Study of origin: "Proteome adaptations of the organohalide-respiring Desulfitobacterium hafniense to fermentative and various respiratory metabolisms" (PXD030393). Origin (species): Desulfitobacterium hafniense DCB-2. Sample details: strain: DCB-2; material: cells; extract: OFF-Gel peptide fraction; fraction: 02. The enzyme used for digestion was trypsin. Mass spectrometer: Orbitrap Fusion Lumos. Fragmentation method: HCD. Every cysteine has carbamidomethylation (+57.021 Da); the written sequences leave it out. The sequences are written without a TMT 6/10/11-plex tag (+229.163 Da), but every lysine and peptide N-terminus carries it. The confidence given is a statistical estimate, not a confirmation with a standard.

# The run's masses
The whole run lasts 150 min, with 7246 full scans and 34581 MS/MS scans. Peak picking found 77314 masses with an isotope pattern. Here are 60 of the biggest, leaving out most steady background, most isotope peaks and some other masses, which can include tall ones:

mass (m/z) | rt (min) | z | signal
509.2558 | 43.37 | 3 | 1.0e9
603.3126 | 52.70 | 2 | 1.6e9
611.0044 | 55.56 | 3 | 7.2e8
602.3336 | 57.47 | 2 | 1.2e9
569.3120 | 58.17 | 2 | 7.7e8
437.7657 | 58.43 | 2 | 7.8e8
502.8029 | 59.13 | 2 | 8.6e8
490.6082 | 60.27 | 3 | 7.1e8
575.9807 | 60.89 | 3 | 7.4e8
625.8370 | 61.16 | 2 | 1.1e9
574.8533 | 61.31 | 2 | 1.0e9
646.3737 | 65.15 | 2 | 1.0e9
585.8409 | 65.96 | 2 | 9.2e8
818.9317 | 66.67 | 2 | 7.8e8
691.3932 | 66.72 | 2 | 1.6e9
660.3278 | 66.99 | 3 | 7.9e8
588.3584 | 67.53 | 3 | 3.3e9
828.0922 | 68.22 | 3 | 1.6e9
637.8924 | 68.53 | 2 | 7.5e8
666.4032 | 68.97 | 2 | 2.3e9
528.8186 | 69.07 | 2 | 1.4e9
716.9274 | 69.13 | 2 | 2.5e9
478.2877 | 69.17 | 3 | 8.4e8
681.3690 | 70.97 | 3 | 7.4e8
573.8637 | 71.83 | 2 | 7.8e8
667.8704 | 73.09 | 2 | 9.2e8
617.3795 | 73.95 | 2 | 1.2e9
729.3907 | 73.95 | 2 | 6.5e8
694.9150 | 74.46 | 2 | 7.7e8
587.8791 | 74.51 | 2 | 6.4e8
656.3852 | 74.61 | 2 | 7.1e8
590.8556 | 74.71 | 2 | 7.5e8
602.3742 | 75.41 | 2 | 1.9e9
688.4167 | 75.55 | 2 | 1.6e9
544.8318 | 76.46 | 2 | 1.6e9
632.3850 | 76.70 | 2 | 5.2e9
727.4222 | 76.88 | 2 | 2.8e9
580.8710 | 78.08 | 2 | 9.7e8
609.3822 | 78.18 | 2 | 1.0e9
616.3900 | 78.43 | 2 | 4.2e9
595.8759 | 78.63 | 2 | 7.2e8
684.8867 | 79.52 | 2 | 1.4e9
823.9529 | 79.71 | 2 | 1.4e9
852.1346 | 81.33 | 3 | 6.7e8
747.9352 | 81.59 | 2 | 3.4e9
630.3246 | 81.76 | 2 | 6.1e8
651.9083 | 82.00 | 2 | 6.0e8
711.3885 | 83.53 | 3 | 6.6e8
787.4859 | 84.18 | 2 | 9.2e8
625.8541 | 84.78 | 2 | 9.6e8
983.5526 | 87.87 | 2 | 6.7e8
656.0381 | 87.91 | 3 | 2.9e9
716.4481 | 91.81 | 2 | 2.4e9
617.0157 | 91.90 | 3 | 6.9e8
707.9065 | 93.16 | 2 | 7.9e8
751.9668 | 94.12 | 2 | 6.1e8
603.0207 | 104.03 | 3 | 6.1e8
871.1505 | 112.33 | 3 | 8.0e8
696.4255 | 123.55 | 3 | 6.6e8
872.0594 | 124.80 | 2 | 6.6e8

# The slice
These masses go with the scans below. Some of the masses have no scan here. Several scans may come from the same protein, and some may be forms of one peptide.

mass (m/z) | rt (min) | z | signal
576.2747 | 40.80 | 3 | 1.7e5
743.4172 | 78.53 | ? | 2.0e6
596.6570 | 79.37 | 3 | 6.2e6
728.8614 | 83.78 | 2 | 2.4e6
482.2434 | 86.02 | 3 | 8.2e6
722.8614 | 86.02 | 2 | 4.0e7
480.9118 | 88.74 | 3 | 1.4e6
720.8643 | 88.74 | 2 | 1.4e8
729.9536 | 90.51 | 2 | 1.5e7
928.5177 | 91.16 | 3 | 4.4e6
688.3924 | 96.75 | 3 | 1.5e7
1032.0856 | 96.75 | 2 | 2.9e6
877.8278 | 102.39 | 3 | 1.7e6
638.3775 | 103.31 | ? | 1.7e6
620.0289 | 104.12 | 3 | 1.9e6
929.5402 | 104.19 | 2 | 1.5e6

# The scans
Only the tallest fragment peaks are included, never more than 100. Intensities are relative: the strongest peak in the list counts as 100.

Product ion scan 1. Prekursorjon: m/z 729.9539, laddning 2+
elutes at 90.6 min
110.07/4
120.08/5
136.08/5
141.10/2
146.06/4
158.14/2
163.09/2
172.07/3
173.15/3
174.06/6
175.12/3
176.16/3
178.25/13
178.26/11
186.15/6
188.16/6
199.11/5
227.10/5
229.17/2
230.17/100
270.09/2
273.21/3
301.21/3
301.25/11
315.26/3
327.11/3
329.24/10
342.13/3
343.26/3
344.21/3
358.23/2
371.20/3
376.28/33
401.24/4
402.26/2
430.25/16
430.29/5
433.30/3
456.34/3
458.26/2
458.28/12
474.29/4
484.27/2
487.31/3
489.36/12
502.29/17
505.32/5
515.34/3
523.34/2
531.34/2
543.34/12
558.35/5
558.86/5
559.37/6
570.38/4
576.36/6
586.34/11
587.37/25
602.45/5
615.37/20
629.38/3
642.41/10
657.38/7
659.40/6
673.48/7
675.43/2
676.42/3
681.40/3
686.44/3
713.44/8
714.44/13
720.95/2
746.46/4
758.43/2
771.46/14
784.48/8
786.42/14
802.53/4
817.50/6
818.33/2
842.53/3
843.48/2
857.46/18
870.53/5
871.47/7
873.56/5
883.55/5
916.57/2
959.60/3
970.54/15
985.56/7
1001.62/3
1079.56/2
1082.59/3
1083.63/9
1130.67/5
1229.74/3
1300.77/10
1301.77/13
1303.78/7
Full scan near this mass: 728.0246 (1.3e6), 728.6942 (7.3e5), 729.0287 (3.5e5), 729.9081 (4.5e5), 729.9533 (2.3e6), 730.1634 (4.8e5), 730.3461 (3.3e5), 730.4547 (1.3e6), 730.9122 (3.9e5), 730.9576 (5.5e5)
Top candidate: VEQAEALLK [confident, 99%]
Marked peaks:
- intact tag, 230.17
- a1, 301.25
- b1, 329.24
- y1, 376.28
- a2, 430.29
- b2, 458.28
- y2, 489.36
- a3, 558.35
- b3, 586.34
- y3, 602.45
- a4, 629.38
- b4, 657.38
- y4, 673.48
- parent-H2O^2, 720.95
- a5, 758.43
- b5, 786.42
- y5, 802.53
- b6, 857.46
- y6, 873.56
- b7, 970.54
- y7, 1001.62
- b8, 1083.63
- y8, 1130.67

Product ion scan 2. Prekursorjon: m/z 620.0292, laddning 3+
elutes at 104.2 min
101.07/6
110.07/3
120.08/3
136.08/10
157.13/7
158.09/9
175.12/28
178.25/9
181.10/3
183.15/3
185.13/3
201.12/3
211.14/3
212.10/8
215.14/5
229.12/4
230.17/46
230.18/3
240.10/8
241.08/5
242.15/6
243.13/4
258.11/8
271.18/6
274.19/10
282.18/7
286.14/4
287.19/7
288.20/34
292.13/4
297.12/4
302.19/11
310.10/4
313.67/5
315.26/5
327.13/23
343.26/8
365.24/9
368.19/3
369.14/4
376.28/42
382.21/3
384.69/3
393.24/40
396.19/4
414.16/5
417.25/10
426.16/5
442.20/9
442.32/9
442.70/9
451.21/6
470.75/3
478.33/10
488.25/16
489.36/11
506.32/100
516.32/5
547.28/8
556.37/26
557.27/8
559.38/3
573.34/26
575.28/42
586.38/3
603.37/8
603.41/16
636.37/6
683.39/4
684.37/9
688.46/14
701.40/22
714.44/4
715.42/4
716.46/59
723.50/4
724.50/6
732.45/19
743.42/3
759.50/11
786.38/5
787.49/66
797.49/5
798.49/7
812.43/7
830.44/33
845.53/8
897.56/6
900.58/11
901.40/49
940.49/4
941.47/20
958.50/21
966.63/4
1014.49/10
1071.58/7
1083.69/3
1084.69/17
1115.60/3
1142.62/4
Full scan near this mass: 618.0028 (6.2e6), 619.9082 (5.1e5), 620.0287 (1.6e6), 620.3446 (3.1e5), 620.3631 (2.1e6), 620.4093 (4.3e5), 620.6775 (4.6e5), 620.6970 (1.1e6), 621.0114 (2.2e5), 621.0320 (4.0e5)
Top candidate: YLPLALQEQGVEIR [confident, 99%]
Marked peaks:
- immonium Q, 101.07
- immonium Y, 136.08
- int LA-CO, 157.13
- y1-NH3, 158.09
- y1, 175.12
- int LP-CO, 183.15
- int LA, 185.13
- int VE-CO, 201.12
- int LP, 211.14
- int EI-CO, 215.14
- int VE, 229.12
- intact tag, 230.17
- int QE-H2O, 240.10
- int LQ, 242.15
- int EI, 243.13
- int QE, 258.11
- y2-NH3, 271.18
- int PLA, 282.18
- int GVE, 286.14
- y2, 288.20
- a1, 365.24
- b1, 393.24
- y3, 417.25
- y8-H2O^2, 470.75
- a2, 478.33
- b2, 506.32
- y4, 516.32
- y5, 573.34
- b3, 603.37
- y6-H2O, 683.39
- y6-NH3, 684.37
- a4, 688.46
- y6, 701.40
- b4, 716.46
- a5, 759.50
- b5, 787.49
- y7-H2O, 812.43
- y7, 830.44
- b6, 900.58
- y8-H2O, 940.49
- y8-NH3, 941.47
- y8, 958.50
- y9, 1071.58
- y10, 1142.62

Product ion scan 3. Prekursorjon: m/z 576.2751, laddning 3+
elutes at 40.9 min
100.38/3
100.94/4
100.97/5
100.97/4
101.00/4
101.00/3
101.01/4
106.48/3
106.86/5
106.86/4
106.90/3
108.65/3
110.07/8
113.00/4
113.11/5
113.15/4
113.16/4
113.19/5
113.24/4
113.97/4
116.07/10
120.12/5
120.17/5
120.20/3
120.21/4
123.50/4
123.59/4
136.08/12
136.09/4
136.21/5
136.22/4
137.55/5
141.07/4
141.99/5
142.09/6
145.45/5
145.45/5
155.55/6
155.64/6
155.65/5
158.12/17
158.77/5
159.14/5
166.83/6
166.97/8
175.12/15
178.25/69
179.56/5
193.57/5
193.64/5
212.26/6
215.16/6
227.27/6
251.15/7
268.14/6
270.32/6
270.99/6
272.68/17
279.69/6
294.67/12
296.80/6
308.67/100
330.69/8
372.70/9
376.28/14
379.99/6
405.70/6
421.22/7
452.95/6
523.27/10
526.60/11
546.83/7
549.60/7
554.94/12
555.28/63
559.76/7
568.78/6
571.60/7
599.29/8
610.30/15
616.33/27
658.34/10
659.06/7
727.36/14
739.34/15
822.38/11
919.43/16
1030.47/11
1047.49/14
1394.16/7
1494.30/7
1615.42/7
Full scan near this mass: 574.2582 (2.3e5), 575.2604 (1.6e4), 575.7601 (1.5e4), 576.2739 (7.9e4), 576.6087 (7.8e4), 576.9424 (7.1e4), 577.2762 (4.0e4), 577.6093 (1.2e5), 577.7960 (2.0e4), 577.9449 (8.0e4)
Top candidate: RDDQPM(ox)ESGYQR [probable, 95%]
Marked peaks:
- immonium Y, 136.08
- y1, 175.12
- b2^2, 251.15
- b3^2, 308.67
- b4^2, 372.70
- b5^2, 421.22
- y4, 523.27
- parent-CH4SO^3, 554.94
- y5, 610.30
- b3, 616.33
- b4-NH3, 727.36
- y6, 739.34
- y7-CH4SO, 822.38
- y8-CH4SO, 919.43
- y9-CH4SO, 1047.49

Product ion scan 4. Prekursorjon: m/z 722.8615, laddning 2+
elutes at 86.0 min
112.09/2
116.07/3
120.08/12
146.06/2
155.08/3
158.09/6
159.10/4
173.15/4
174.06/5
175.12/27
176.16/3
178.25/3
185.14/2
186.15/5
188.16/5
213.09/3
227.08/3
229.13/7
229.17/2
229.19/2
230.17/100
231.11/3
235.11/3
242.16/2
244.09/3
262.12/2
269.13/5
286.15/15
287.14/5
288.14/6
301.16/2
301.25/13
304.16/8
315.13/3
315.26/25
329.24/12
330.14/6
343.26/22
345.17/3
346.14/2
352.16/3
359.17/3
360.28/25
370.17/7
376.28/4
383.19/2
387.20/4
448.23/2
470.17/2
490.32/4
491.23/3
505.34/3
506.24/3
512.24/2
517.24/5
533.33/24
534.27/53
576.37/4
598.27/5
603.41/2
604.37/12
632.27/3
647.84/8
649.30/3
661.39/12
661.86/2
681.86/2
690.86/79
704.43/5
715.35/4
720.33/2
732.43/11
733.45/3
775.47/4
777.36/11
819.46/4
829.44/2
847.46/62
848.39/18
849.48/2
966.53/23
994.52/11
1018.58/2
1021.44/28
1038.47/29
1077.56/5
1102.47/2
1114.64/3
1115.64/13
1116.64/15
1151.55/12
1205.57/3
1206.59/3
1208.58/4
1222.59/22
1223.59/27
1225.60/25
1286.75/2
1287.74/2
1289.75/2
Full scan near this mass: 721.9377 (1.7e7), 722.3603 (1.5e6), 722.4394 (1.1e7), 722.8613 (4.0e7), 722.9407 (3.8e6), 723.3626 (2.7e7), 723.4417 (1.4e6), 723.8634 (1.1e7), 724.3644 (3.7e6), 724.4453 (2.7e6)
Top candidate: IW(kyn)AGADFM(ox)ER [probable, 90%]
Marked peaks:
- immonium R-NH3, 112.09
- immonium F, 120.08
- y1-NH3, 158.09
- y1, 175.12
- intact tag, 230.17
- int GAD, 244.09
- y2-H2O, 286.15
- y2-NH3, 287.14
- y2, 304.16
- int AGAD, 315.13
- a1, 315.26
- b1, 343.26
- y3-CH4SO, 387.20
- a2, 505.34
- b2, 533.33
- y4-CH4SO, 534.27
- a3, 576.37
- y4, 598.27
- b3, 604.37
- y5-CH4SO, 649.30
- b4, 661.39
- parent-CH4SO^2, 690.86
- a5, 704.43
- y6-CH4SO, 720.33
- b5, 732.43
- y7-CH4SO, 777.36
- a6, 819.46
- b6-H2O, 829.44
- b6, 847.46
- y8-CH4SO, 848.39
- a7, 966.53
- b7, 994.52
- y9-CH4SO, 1038.47
- b8-CH4SO, 1077.56
- y9, 1102.47

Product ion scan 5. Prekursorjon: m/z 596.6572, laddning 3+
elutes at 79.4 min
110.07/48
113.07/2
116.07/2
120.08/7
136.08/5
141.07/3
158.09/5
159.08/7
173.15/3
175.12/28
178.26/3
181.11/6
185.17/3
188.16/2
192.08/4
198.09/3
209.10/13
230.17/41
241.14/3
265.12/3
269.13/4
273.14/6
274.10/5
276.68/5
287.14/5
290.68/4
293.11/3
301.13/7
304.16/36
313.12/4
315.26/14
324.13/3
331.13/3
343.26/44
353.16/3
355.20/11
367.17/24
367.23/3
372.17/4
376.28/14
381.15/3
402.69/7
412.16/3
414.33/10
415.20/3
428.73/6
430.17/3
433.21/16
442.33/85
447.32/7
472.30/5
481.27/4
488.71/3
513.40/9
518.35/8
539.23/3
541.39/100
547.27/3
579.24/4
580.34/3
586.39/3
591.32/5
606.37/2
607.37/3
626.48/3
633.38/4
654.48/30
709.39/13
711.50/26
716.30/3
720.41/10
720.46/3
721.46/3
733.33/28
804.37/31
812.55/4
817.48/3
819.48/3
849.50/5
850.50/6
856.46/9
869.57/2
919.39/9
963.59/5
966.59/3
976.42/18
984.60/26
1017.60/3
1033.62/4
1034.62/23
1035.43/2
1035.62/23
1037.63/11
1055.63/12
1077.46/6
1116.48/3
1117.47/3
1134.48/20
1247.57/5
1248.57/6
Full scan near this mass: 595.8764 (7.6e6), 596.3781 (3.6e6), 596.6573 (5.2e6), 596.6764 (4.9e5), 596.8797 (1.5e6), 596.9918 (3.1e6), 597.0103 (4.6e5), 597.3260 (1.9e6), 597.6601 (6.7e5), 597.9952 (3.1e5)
Top candidate: LVVLGTGDAHYEER [confident, 99%]
Marked peaks:
- immonium H, 110.07
- immonium Y, 136.08
- int GT-H2O, 141.07
- y1-NH3, 158.09
- int GT, 159.08
- y1, 175.12
- int AH-CO, 181.11
- int AH, 209.10
- intact tag, 230.17
- int YE-CO, 265.12
- int HY-CO, 273.14
- int TGD, 274.10
- y2-NH3, 287.14
- int YE, 293.11
- int HY, 301.13
- y2, 304.16
- a1, 315.26
- int DAH, 324.13
- int GTGD, 331.13
- b1, 343.26
- y5^2, 367.17
- int AHY, 372.17
- int GDAH, 381.15
- y6^2, 402.69
- int HYE-H2O, 412.16
- a2, 414.33
- y3-H2O, 415.20
- int HYE, 430.17
- y3, 433.21
- b2, 442.33
- y8^2, 488.71
- a3, 513.40
- b3, 541.39
- y4-NH3, 579.24
- a4, 626.48
- b4, 654.48
- b5, 711.50
- y5-NH3, 716.30
- y5, 733.33
- y6, 804.37
- b6, 812.55
- b7, 869.57
- y7, 919.39
- b8-H2O, 966.59
- y8, 976.42
- b8, 984.60
- b9-H2O, 1037.63
- b9, 1055.63
- y9, 1077.46
- y10-H2O, 1116.48
- y10-H2O 13C, 1117.47
- y10, 1134.48
- y11, 1247.57
- y11 13C, 1248.57

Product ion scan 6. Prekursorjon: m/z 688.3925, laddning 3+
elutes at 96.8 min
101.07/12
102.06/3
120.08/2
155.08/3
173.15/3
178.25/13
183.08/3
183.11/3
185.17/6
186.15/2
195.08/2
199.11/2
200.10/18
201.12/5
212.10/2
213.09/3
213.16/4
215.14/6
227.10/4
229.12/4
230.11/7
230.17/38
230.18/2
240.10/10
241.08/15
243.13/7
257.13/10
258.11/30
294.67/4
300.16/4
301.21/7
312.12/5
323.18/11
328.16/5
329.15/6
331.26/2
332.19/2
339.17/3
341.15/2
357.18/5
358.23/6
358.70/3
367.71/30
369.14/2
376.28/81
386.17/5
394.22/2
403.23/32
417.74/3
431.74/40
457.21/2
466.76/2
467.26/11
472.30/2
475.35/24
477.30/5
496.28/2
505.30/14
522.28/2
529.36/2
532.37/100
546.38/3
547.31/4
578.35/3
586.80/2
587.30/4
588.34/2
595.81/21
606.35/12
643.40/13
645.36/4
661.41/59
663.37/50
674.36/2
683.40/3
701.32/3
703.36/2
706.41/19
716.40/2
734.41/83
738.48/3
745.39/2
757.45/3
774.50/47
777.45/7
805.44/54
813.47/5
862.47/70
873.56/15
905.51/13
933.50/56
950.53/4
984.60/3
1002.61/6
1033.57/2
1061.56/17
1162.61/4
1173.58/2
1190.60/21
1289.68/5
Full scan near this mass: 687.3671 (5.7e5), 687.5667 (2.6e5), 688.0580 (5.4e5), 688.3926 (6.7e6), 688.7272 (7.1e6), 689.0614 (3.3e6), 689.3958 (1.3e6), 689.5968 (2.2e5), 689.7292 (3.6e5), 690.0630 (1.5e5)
Top candidate: AGFTGAAGAQEVLEGVK [confident, 99%]
Marked peaks:
- immonium Q, 101.07
- immonium E, 102.06
- immonium F, 120.08
- int VL-CO, 185.17
- int AQ, 200.10
- int EV-CO, 201.12
- int TGA-H2O, 212.10
- int VL, 213.16
- int LE-CO, 215.14
- int EV, 229.12
- int TGA, 230.11
- intact tag, 230.17
- int QE-H2O, 240.10
- int LE, 243.13
- int GAQ, 257.13
- int QE, 258.11
- int LEG, 300.16
- b1, 301.21
- int AGAQ, 328.16
- int AQE, 329.15
- int QEV-H2O, 339.17
- int QEV, 357.18
- b2, 358.23
- y1, 376.28
- int GAQE, 386.17
- y2, 475.35
- a3, 477.30
- b3, 505.30
- y3, 532.37
- a4, 578.35
- b4-H2O, 588.34
- b4, 606.35
- y4-H2O, 643.40
- b5-H2O, 645.36
- y4, 661.41
- b5, 663.37
- a6, 706.41
- b6-H2O, 716.40
- b6, 734.41
- y5, 774.50
- a7, 777.45
- b7, 805.44
- b8, 862.47
- y6, 873.56
- a9, 905.51
- b9, 933.50
- y7-H2O, 984.60
- y7, 1002.61
- a10, 1033.57
- b10, 1061.56
- a11, 1162.61
- b11-NH3, 1173.58
- b11, 1190.60
- b12, 1289.68

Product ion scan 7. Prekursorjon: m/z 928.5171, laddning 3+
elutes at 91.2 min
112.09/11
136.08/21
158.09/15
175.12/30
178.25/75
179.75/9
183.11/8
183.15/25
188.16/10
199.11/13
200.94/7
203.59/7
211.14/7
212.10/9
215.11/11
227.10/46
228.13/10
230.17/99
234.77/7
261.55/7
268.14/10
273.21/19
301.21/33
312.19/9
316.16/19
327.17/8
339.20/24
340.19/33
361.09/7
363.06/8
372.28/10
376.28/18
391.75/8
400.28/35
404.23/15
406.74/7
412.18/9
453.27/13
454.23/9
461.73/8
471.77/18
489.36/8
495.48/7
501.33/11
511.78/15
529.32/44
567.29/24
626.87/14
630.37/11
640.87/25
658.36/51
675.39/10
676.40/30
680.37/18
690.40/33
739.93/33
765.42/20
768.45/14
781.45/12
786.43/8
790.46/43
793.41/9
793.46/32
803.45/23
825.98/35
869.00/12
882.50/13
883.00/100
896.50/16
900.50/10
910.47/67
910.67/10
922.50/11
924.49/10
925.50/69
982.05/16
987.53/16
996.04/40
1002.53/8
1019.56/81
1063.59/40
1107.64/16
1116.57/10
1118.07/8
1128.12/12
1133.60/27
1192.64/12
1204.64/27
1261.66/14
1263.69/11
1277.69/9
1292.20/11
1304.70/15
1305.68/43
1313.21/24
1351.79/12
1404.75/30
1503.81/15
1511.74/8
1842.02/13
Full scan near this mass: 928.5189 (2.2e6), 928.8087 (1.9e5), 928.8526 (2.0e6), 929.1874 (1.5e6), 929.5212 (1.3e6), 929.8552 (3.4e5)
Top candidate: AVEEQRPIQVVTANPELIYATGR [confident, 99%]
Marked peaks:
- immonium R-NH3, 112.09
- immonium Y, 136.08
- y1-NH3, 158.09
- y1, 175.12
- int PI-CO, 183.15
- int PE-CO, 199.11
- int PI, 211.14
- int NP, 212.10
- y2-NH3, 215.11
- int PE, 227.10
- int QV, 228.13
- intact tag, 230.17
- a1, 273.21
- b1, 301.21
- y3-NH3, 316.16
- int PIQ, 339.20
- int PEL, 340.19
- a2, 372.28
- b2, 400.28
- y4, 404.23
- int ANPE, 412.18
- int PELI, 453.27
- int NPEL, 454.23
- b6^2, 471.77
- a3, 501.33
- b7-NH3^2, 511.78
- b3, 529.32
- y5, 567.29
- a4, 630.37
- b9^2, 640.87
- b4, 658.36
- y6, 680.37
- b10^2, 690.40
- b11^2, 739.93
- b12-H2O^2, 781.45
- b5, 786.43
- b12^2, 790.46
- y7, 793.46
- b13^2, 825.98
- b14^2, 883.00
- y8, 922.50
- b6-NH3, 925.50
- b16-NH3^2, 987.53
- b16^2, 996.04
- y9-NH3, 1002.53
- y9, 1019.56
- y19^2, 1063.59
- y10-NH3, 1116.57
- y20^2, 1128.12
- y10, 1133.60
- y21^2, 1192.64
- y11, 1204.64
- b9-NH3, 1263.69
- y12, 1305.68
- y13, 1404.75
- y14, 1503.81
- y17, 1842.02

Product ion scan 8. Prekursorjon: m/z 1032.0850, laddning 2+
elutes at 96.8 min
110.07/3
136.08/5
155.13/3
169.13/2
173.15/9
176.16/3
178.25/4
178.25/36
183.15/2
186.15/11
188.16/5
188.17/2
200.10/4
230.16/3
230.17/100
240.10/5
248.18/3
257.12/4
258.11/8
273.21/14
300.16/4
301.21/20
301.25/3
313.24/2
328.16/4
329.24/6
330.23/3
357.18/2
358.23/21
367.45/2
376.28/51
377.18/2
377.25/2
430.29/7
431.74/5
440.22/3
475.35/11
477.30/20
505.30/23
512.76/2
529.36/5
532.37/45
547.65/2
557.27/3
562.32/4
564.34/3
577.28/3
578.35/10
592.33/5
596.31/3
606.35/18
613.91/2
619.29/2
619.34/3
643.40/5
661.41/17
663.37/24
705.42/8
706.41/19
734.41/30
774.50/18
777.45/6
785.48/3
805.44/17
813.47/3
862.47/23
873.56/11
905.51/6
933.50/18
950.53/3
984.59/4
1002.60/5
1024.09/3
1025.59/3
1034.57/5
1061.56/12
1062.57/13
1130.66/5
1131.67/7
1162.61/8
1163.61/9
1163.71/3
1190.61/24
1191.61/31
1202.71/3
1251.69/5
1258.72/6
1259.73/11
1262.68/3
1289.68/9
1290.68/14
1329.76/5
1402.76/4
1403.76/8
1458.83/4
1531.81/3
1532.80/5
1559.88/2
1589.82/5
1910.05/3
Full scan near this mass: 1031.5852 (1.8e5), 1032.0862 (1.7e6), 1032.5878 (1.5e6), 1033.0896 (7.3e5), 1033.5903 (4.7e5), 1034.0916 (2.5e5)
The same neutral mass as scan 6, in a different charge state and at about the same time. The peaks in common include scan 6's b12, y1, y2, y3, y4, y5, y6 and y7.
Top candidate: AGFTGAAGAQEVLEGVK [confident, 99%]
Marked peaks:
- int AQ, 200.10
- intact tag, 230.17
- int QE-H2O, 240.10
- int GAQ, 257.12
- int QE, 258.11
- a1, 273.21
- int LEG, 300.16
- b1, 301.21
- int AGAQ, 328.16
- a2, 330.23
- int QEV, 357.18
- b2, 358.23
- y1, 376.28
- int FTGA, 377.18
- y2, 475.35
- a3, 477.30
- b3, 505.30
- y3, 532.37
- a4, 578.35
- b4, 606.35
- y4-H2O, 643.40
- y4, 661.41
- b5, 663.37
- a6, 706.41
- b6, 734.41
- y5, 774.50
- a7, 777.45
- b7, 805.44
- b8, 862.47
- y6, 873.56
- a9, 905.51
- b9, 933.50
- y7-H2O, 984.59
- y7, 1002.60
- b10, 1061.56
- b10 13C, 1062.57
- y8, 1130.66
- y8 13C, 1131.67
- a11, 1162.61
- a11 13C, 1163.61
- b11, 1190.61
- b11 13C, 1191.61
- y10, 1258.72
- b12, 1289.68
- b12 13C, 1290.68
- y11, 1329.76
- b13, 1402.76
- b14, 1531.81
- b14 13C, 1532.80

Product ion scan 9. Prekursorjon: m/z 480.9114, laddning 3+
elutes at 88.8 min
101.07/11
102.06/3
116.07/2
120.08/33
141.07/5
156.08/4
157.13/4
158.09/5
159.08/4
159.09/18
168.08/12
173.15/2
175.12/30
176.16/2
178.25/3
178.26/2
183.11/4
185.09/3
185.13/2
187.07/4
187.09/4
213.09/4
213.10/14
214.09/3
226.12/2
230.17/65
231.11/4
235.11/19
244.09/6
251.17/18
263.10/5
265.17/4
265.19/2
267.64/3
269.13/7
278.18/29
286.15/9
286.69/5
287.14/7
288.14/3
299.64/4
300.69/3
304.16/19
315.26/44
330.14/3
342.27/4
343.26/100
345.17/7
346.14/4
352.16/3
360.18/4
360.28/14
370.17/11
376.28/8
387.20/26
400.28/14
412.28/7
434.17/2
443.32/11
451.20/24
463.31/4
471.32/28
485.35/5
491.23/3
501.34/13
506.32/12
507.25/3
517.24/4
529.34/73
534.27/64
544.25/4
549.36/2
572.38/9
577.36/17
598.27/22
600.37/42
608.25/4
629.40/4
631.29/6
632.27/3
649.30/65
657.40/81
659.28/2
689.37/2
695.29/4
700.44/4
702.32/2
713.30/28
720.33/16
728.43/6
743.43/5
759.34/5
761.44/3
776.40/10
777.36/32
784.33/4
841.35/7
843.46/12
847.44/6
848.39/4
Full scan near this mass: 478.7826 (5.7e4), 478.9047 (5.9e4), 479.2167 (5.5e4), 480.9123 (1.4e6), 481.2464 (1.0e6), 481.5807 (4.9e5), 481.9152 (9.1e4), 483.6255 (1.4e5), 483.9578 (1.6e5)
Compared with scan 4, the neutral mass is about 4.00 Da lighter. The peaks in common include scan 4's b1, y1, y2 and y4. Moved by the same mass: scan 4's b2 to 529.34, b3 to 600.37, b4 to 657.40, b5 to 728.43, b6 to 843.46.
Top candidate: IWAGADFM(ox)ER [confident, 99%]
Marked peaks:
- immonium E, 102.06
- immonium F, 120.08
- y1-NH3, 158.09
- int AD-CO, 159.08
- immonium W, 159.09
- y1, 175.12
- int AD, 187.07
- intact tag, 230.17
- int DF-CO, 235.11
- int GAD, 244.09
- int DF, 263.10
- y4-CH4SO^2, 267.64
- y2-H2O, 286.15
- y2-NH3, 287.14
- y4^2, 299.64
- y2, 304.16
- a1, 315.26
- b1, 343.26
- y3-CH4SO, 387.20
- y3-NH3, 434.17
- y3, 451.20
- a2, 501.34
- b2, 529.34
- y4-CH4SO, 534.27
- a3, 572.38
- y4, 598.27
- b3, 600.37
- a4, 629.40
- y5-CH4SO, 649.30
- b4, 657.40
- y5-H2O, 695.29
- a5, 700.44
- y5, 713.30
- y6-CH4SO, 720.33
- b5, 728.43
- y7-CH4SO, 777.36
- y6, 784.33
- y7, 841.35
- b6, 843.46
- y8-CH4SO, 848.39

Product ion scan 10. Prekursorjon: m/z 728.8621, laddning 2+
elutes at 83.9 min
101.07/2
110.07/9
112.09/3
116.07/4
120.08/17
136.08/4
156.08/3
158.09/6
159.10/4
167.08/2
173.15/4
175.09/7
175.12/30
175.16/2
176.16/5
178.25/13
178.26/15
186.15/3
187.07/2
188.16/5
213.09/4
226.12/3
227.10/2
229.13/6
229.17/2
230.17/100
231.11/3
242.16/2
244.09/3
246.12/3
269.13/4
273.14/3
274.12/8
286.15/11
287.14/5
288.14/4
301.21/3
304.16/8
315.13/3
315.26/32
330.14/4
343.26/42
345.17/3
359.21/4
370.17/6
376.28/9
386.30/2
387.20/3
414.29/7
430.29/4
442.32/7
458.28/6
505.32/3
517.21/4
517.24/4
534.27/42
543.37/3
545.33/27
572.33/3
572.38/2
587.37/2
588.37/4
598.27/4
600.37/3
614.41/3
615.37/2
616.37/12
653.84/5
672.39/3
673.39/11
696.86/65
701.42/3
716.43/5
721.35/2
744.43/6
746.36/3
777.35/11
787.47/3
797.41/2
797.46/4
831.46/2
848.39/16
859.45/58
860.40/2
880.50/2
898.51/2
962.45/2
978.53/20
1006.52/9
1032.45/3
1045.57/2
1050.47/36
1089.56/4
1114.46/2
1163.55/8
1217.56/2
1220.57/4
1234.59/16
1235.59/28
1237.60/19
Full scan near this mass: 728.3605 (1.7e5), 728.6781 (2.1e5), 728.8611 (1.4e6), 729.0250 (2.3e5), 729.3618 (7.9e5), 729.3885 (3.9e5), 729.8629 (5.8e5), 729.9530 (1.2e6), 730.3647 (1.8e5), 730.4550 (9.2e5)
Against scan 9, the neutral mass is about 16.00 Da heavier. The peaks in common include scan 9's b1, y1, y2 and y4. Moved by the same mass: scan 9's b2 to 545.33, b3 to 616.37, b4 to 673.39, b5 to 744.43, b6 to 859.45.
Top candidate: IW(ox)AGADFM(ox)ER [probable, 90%]
Marked peaks:
- immonium R-NH3, 112.09
- immonium F, 120.08
- y1-NH3, 158.09
- y1, 175.12
- intact tag, 230.17
- int GAD, 244.09
- y2-H2O, 286.15
- y2-NH3, 287.14
- y2, 304.16
- int AGAD, 315.13
- a1, 315.26
- b1, 343.26
- y3-CH4SO, 387.20
- y4-CH4SO, 534.27
- b2, 545.33
- a3, 588.37
- y4, 598.27
- b3, 616.37
- b4, 673.39
- parent-CH4SO^2, 696.86
- a5, 716.43
- b5, 744.43
- y7-CH4SO, 777.35
- a6, 831.46
- y8-CH4SO, 848.39
- b6, 859.45
- a7, 978.53
- b7, 1006.52
- y9-CH4SO, 1050.47
- b8-CH4SO, 1089.56
- y9, 1114.46

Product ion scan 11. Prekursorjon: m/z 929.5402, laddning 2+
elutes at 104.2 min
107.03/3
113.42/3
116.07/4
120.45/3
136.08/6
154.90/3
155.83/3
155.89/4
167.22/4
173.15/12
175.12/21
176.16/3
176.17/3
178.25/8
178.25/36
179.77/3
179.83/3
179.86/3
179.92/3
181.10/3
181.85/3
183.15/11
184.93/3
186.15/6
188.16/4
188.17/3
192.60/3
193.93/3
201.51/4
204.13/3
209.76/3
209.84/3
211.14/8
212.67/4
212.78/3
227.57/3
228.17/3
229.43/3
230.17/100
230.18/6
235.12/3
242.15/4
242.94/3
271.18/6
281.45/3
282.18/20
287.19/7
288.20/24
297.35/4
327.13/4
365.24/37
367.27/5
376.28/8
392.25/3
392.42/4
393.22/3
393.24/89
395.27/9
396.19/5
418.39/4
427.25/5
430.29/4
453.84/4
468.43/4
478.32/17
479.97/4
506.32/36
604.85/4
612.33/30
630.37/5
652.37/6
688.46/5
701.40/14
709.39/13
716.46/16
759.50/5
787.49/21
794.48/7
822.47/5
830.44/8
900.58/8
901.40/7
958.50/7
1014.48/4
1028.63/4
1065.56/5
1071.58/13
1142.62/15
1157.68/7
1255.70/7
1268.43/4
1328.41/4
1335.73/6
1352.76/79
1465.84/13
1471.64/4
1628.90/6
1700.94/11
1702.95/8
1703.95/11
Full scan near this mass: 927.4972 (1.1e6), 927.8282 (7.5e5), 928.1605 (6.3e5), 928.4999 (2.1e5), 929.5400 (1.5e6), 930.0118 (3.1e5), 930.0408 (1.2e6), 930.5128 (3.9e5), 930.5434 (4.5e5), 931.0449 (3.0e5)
Same neutral mass as scan 2, at another charge and at about the same time. Recurring here: scan 2's b6, y1, y2, y6, y7, y8, y9 and y10.
Top candidate: YLPLALQEQGVEIR [confident, 99%]
Marked peaks:
- immonium Y, 136.08
- y1, 175.12
- int LP-CO, 183.15
- int LP, 211.14
- intact tag, 230.17
- int LQ, 242.15
- y2-NH3, 271.18
- int PLA, 282.18
- y2, 288.20
- a1, 365.24
- b1, 393.24
- int LPLA, 395.27
- a2, 478.32
- b2, 506.32
- int PLALQE, 652.37
- a4, 688.46
- y6, 701.40
- b4, 716.46
- a5, 759.50
- b5, 787.49
- y7, 830.44
- b6, 900.58
- y8, 958.50
- b7, 1028.63
- y9, 1071.58
- y10, 1142.62
- b8, 1157.68
- y11, 1255.70
- y12-NH3, 1335.73
- y12, 1352.76
- y13, 1465.84

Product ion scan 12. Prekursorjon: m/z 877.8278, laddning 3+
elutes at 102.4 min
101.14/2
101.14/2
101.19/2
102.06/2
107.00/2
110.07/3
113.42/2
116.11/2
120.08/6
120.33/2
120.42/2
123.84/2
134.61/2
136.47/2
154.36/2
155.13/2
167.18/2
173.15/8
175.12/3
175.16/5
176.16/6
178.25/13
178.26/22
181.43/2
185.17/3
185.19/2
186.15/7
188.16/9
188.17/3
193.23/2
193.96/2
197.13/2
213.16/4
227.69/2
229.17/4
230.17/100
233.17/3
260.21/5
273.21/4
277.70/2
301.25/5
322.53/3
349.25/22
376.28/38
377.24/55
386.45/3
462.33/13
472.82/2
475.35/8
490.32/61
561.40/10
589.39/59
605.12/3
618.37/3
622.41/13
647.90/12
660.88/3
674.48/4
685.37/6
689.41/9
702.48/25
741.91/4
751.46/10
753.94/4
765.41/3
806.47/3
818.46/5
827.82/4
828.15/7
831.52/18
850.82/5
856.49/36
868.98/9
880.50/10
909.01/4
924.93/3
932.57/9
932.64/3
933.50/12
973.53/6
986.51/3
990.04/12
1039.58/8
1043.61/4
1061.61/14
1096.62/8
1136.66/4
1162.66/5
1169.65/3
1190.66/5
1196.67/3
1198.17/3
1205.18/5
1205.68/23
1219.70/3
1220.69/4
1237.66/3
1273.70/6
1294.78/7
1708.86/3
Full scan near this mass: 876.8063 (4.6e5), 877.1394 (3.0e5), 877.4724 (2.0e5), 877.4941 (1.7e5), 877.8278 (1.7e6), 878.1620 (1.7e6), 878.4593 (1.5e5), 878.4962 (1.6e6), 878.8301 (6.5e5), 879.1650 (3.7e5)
Top candidate: FLVIETEEM(ox)GKEEFVK [confident, 99%]
Marked peaks:
- immonium E, 102.06
- immonium F, 120.08
- int LV-CO, 185.17
- int LV, 213.16
- intact tag, 230.17
- a1, 349.25
- y1, 376.28
- b1, 377.24
- a2, 462.33
- y2, 475.35
- b2, 490.32
- a3, 561.40
- b3, 589.39
- y3, 622.41
- y7^2, 647.90
- a4, 674.48
- b4, 702.48
- y4, 751.46
- b5, 831.52
- parent-CH4SO^3, 856.49
- y5, 880.50
- b6, 932.57
- b7-H2O, 1043.61
- b7, 1061.61
- a8, 1162.66
- b8, 1190.66
- b9-CH4SO, 1273.70
- y7, 1294.78

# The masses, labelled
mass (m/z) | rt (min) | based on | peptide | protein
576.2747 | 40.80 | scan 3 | RDDQPM(ox)ESGYQR | Hydrogenase (NiFe) small subunit HydA (B8G2D9)
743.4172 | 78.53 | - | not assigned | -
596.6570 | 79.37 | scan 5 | LVVLGTGDAHYEER | glgA
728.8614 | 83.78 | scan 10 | IW(ox)AGADFM(ox)ER | nuoC
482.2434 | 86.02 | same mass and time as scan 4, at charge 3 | IW(kyn)AGADFM(ox)ER | nuoC
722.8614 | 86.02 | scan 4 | IW(kyn)AGADFM(ox)ER | nuoC
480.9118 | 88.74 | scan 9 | IWAGADFM(ox)ER | nuoC
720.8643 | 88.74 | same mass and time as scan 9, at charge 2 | IWAGADFM(ox)ER | nuoC
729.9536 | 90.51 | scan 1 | VEQAEALLK | ExsB family protein (B8G2C3)
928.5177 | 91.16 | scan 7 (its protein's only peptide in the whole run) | AVEEQRPIQVVTANPELIYATGR | N-acetylglucosaminyldiphosphoundecaprenol N-acetyl-beta-D-mannosaminyltransferase (B8FZ05) (rests on one peptide)
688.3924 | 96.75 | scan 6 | AGFTGAAGAQEVLEGVK | Hydrogenase (NiFe) small subunit HydA (B8G2D9)
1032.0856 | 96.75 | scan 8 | AGFTGAAGAQEVLEGVK | Hydrogenase (NiFe) small subunit HydA (B8G2D9)
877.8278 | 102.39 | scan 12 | FLVIETEEM(ox)GKEEFVK | ExsB family protein (B8G2C3)
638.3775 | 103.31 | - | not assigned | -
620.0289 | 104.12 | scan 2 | YLPLALQEQGVEIR | glgA
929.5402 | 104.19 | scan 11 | YLPLALQEQGVEIR | glgA

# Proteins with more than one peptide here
- Scans 1 and 12: 2 peptides of ExsB family protein (Dhaf_1385, B8G2C3). These scans cover residues 72-87 and 192-200 of its 267 residues.
- Scans 2, 5 and 11: 2 peptides of Glycogen synthase (glgA, B8G1G3). These scans cover residues 25-38 and 313-326 of its 467 residues.
- Scans 3, 6 and 8: 2 peptides of Hydrogenase (NiFe) small subunit HydA (Dhaf_3271, B8G2D9). These scans cover residues 3-14 and 171-187 of its 316 residues.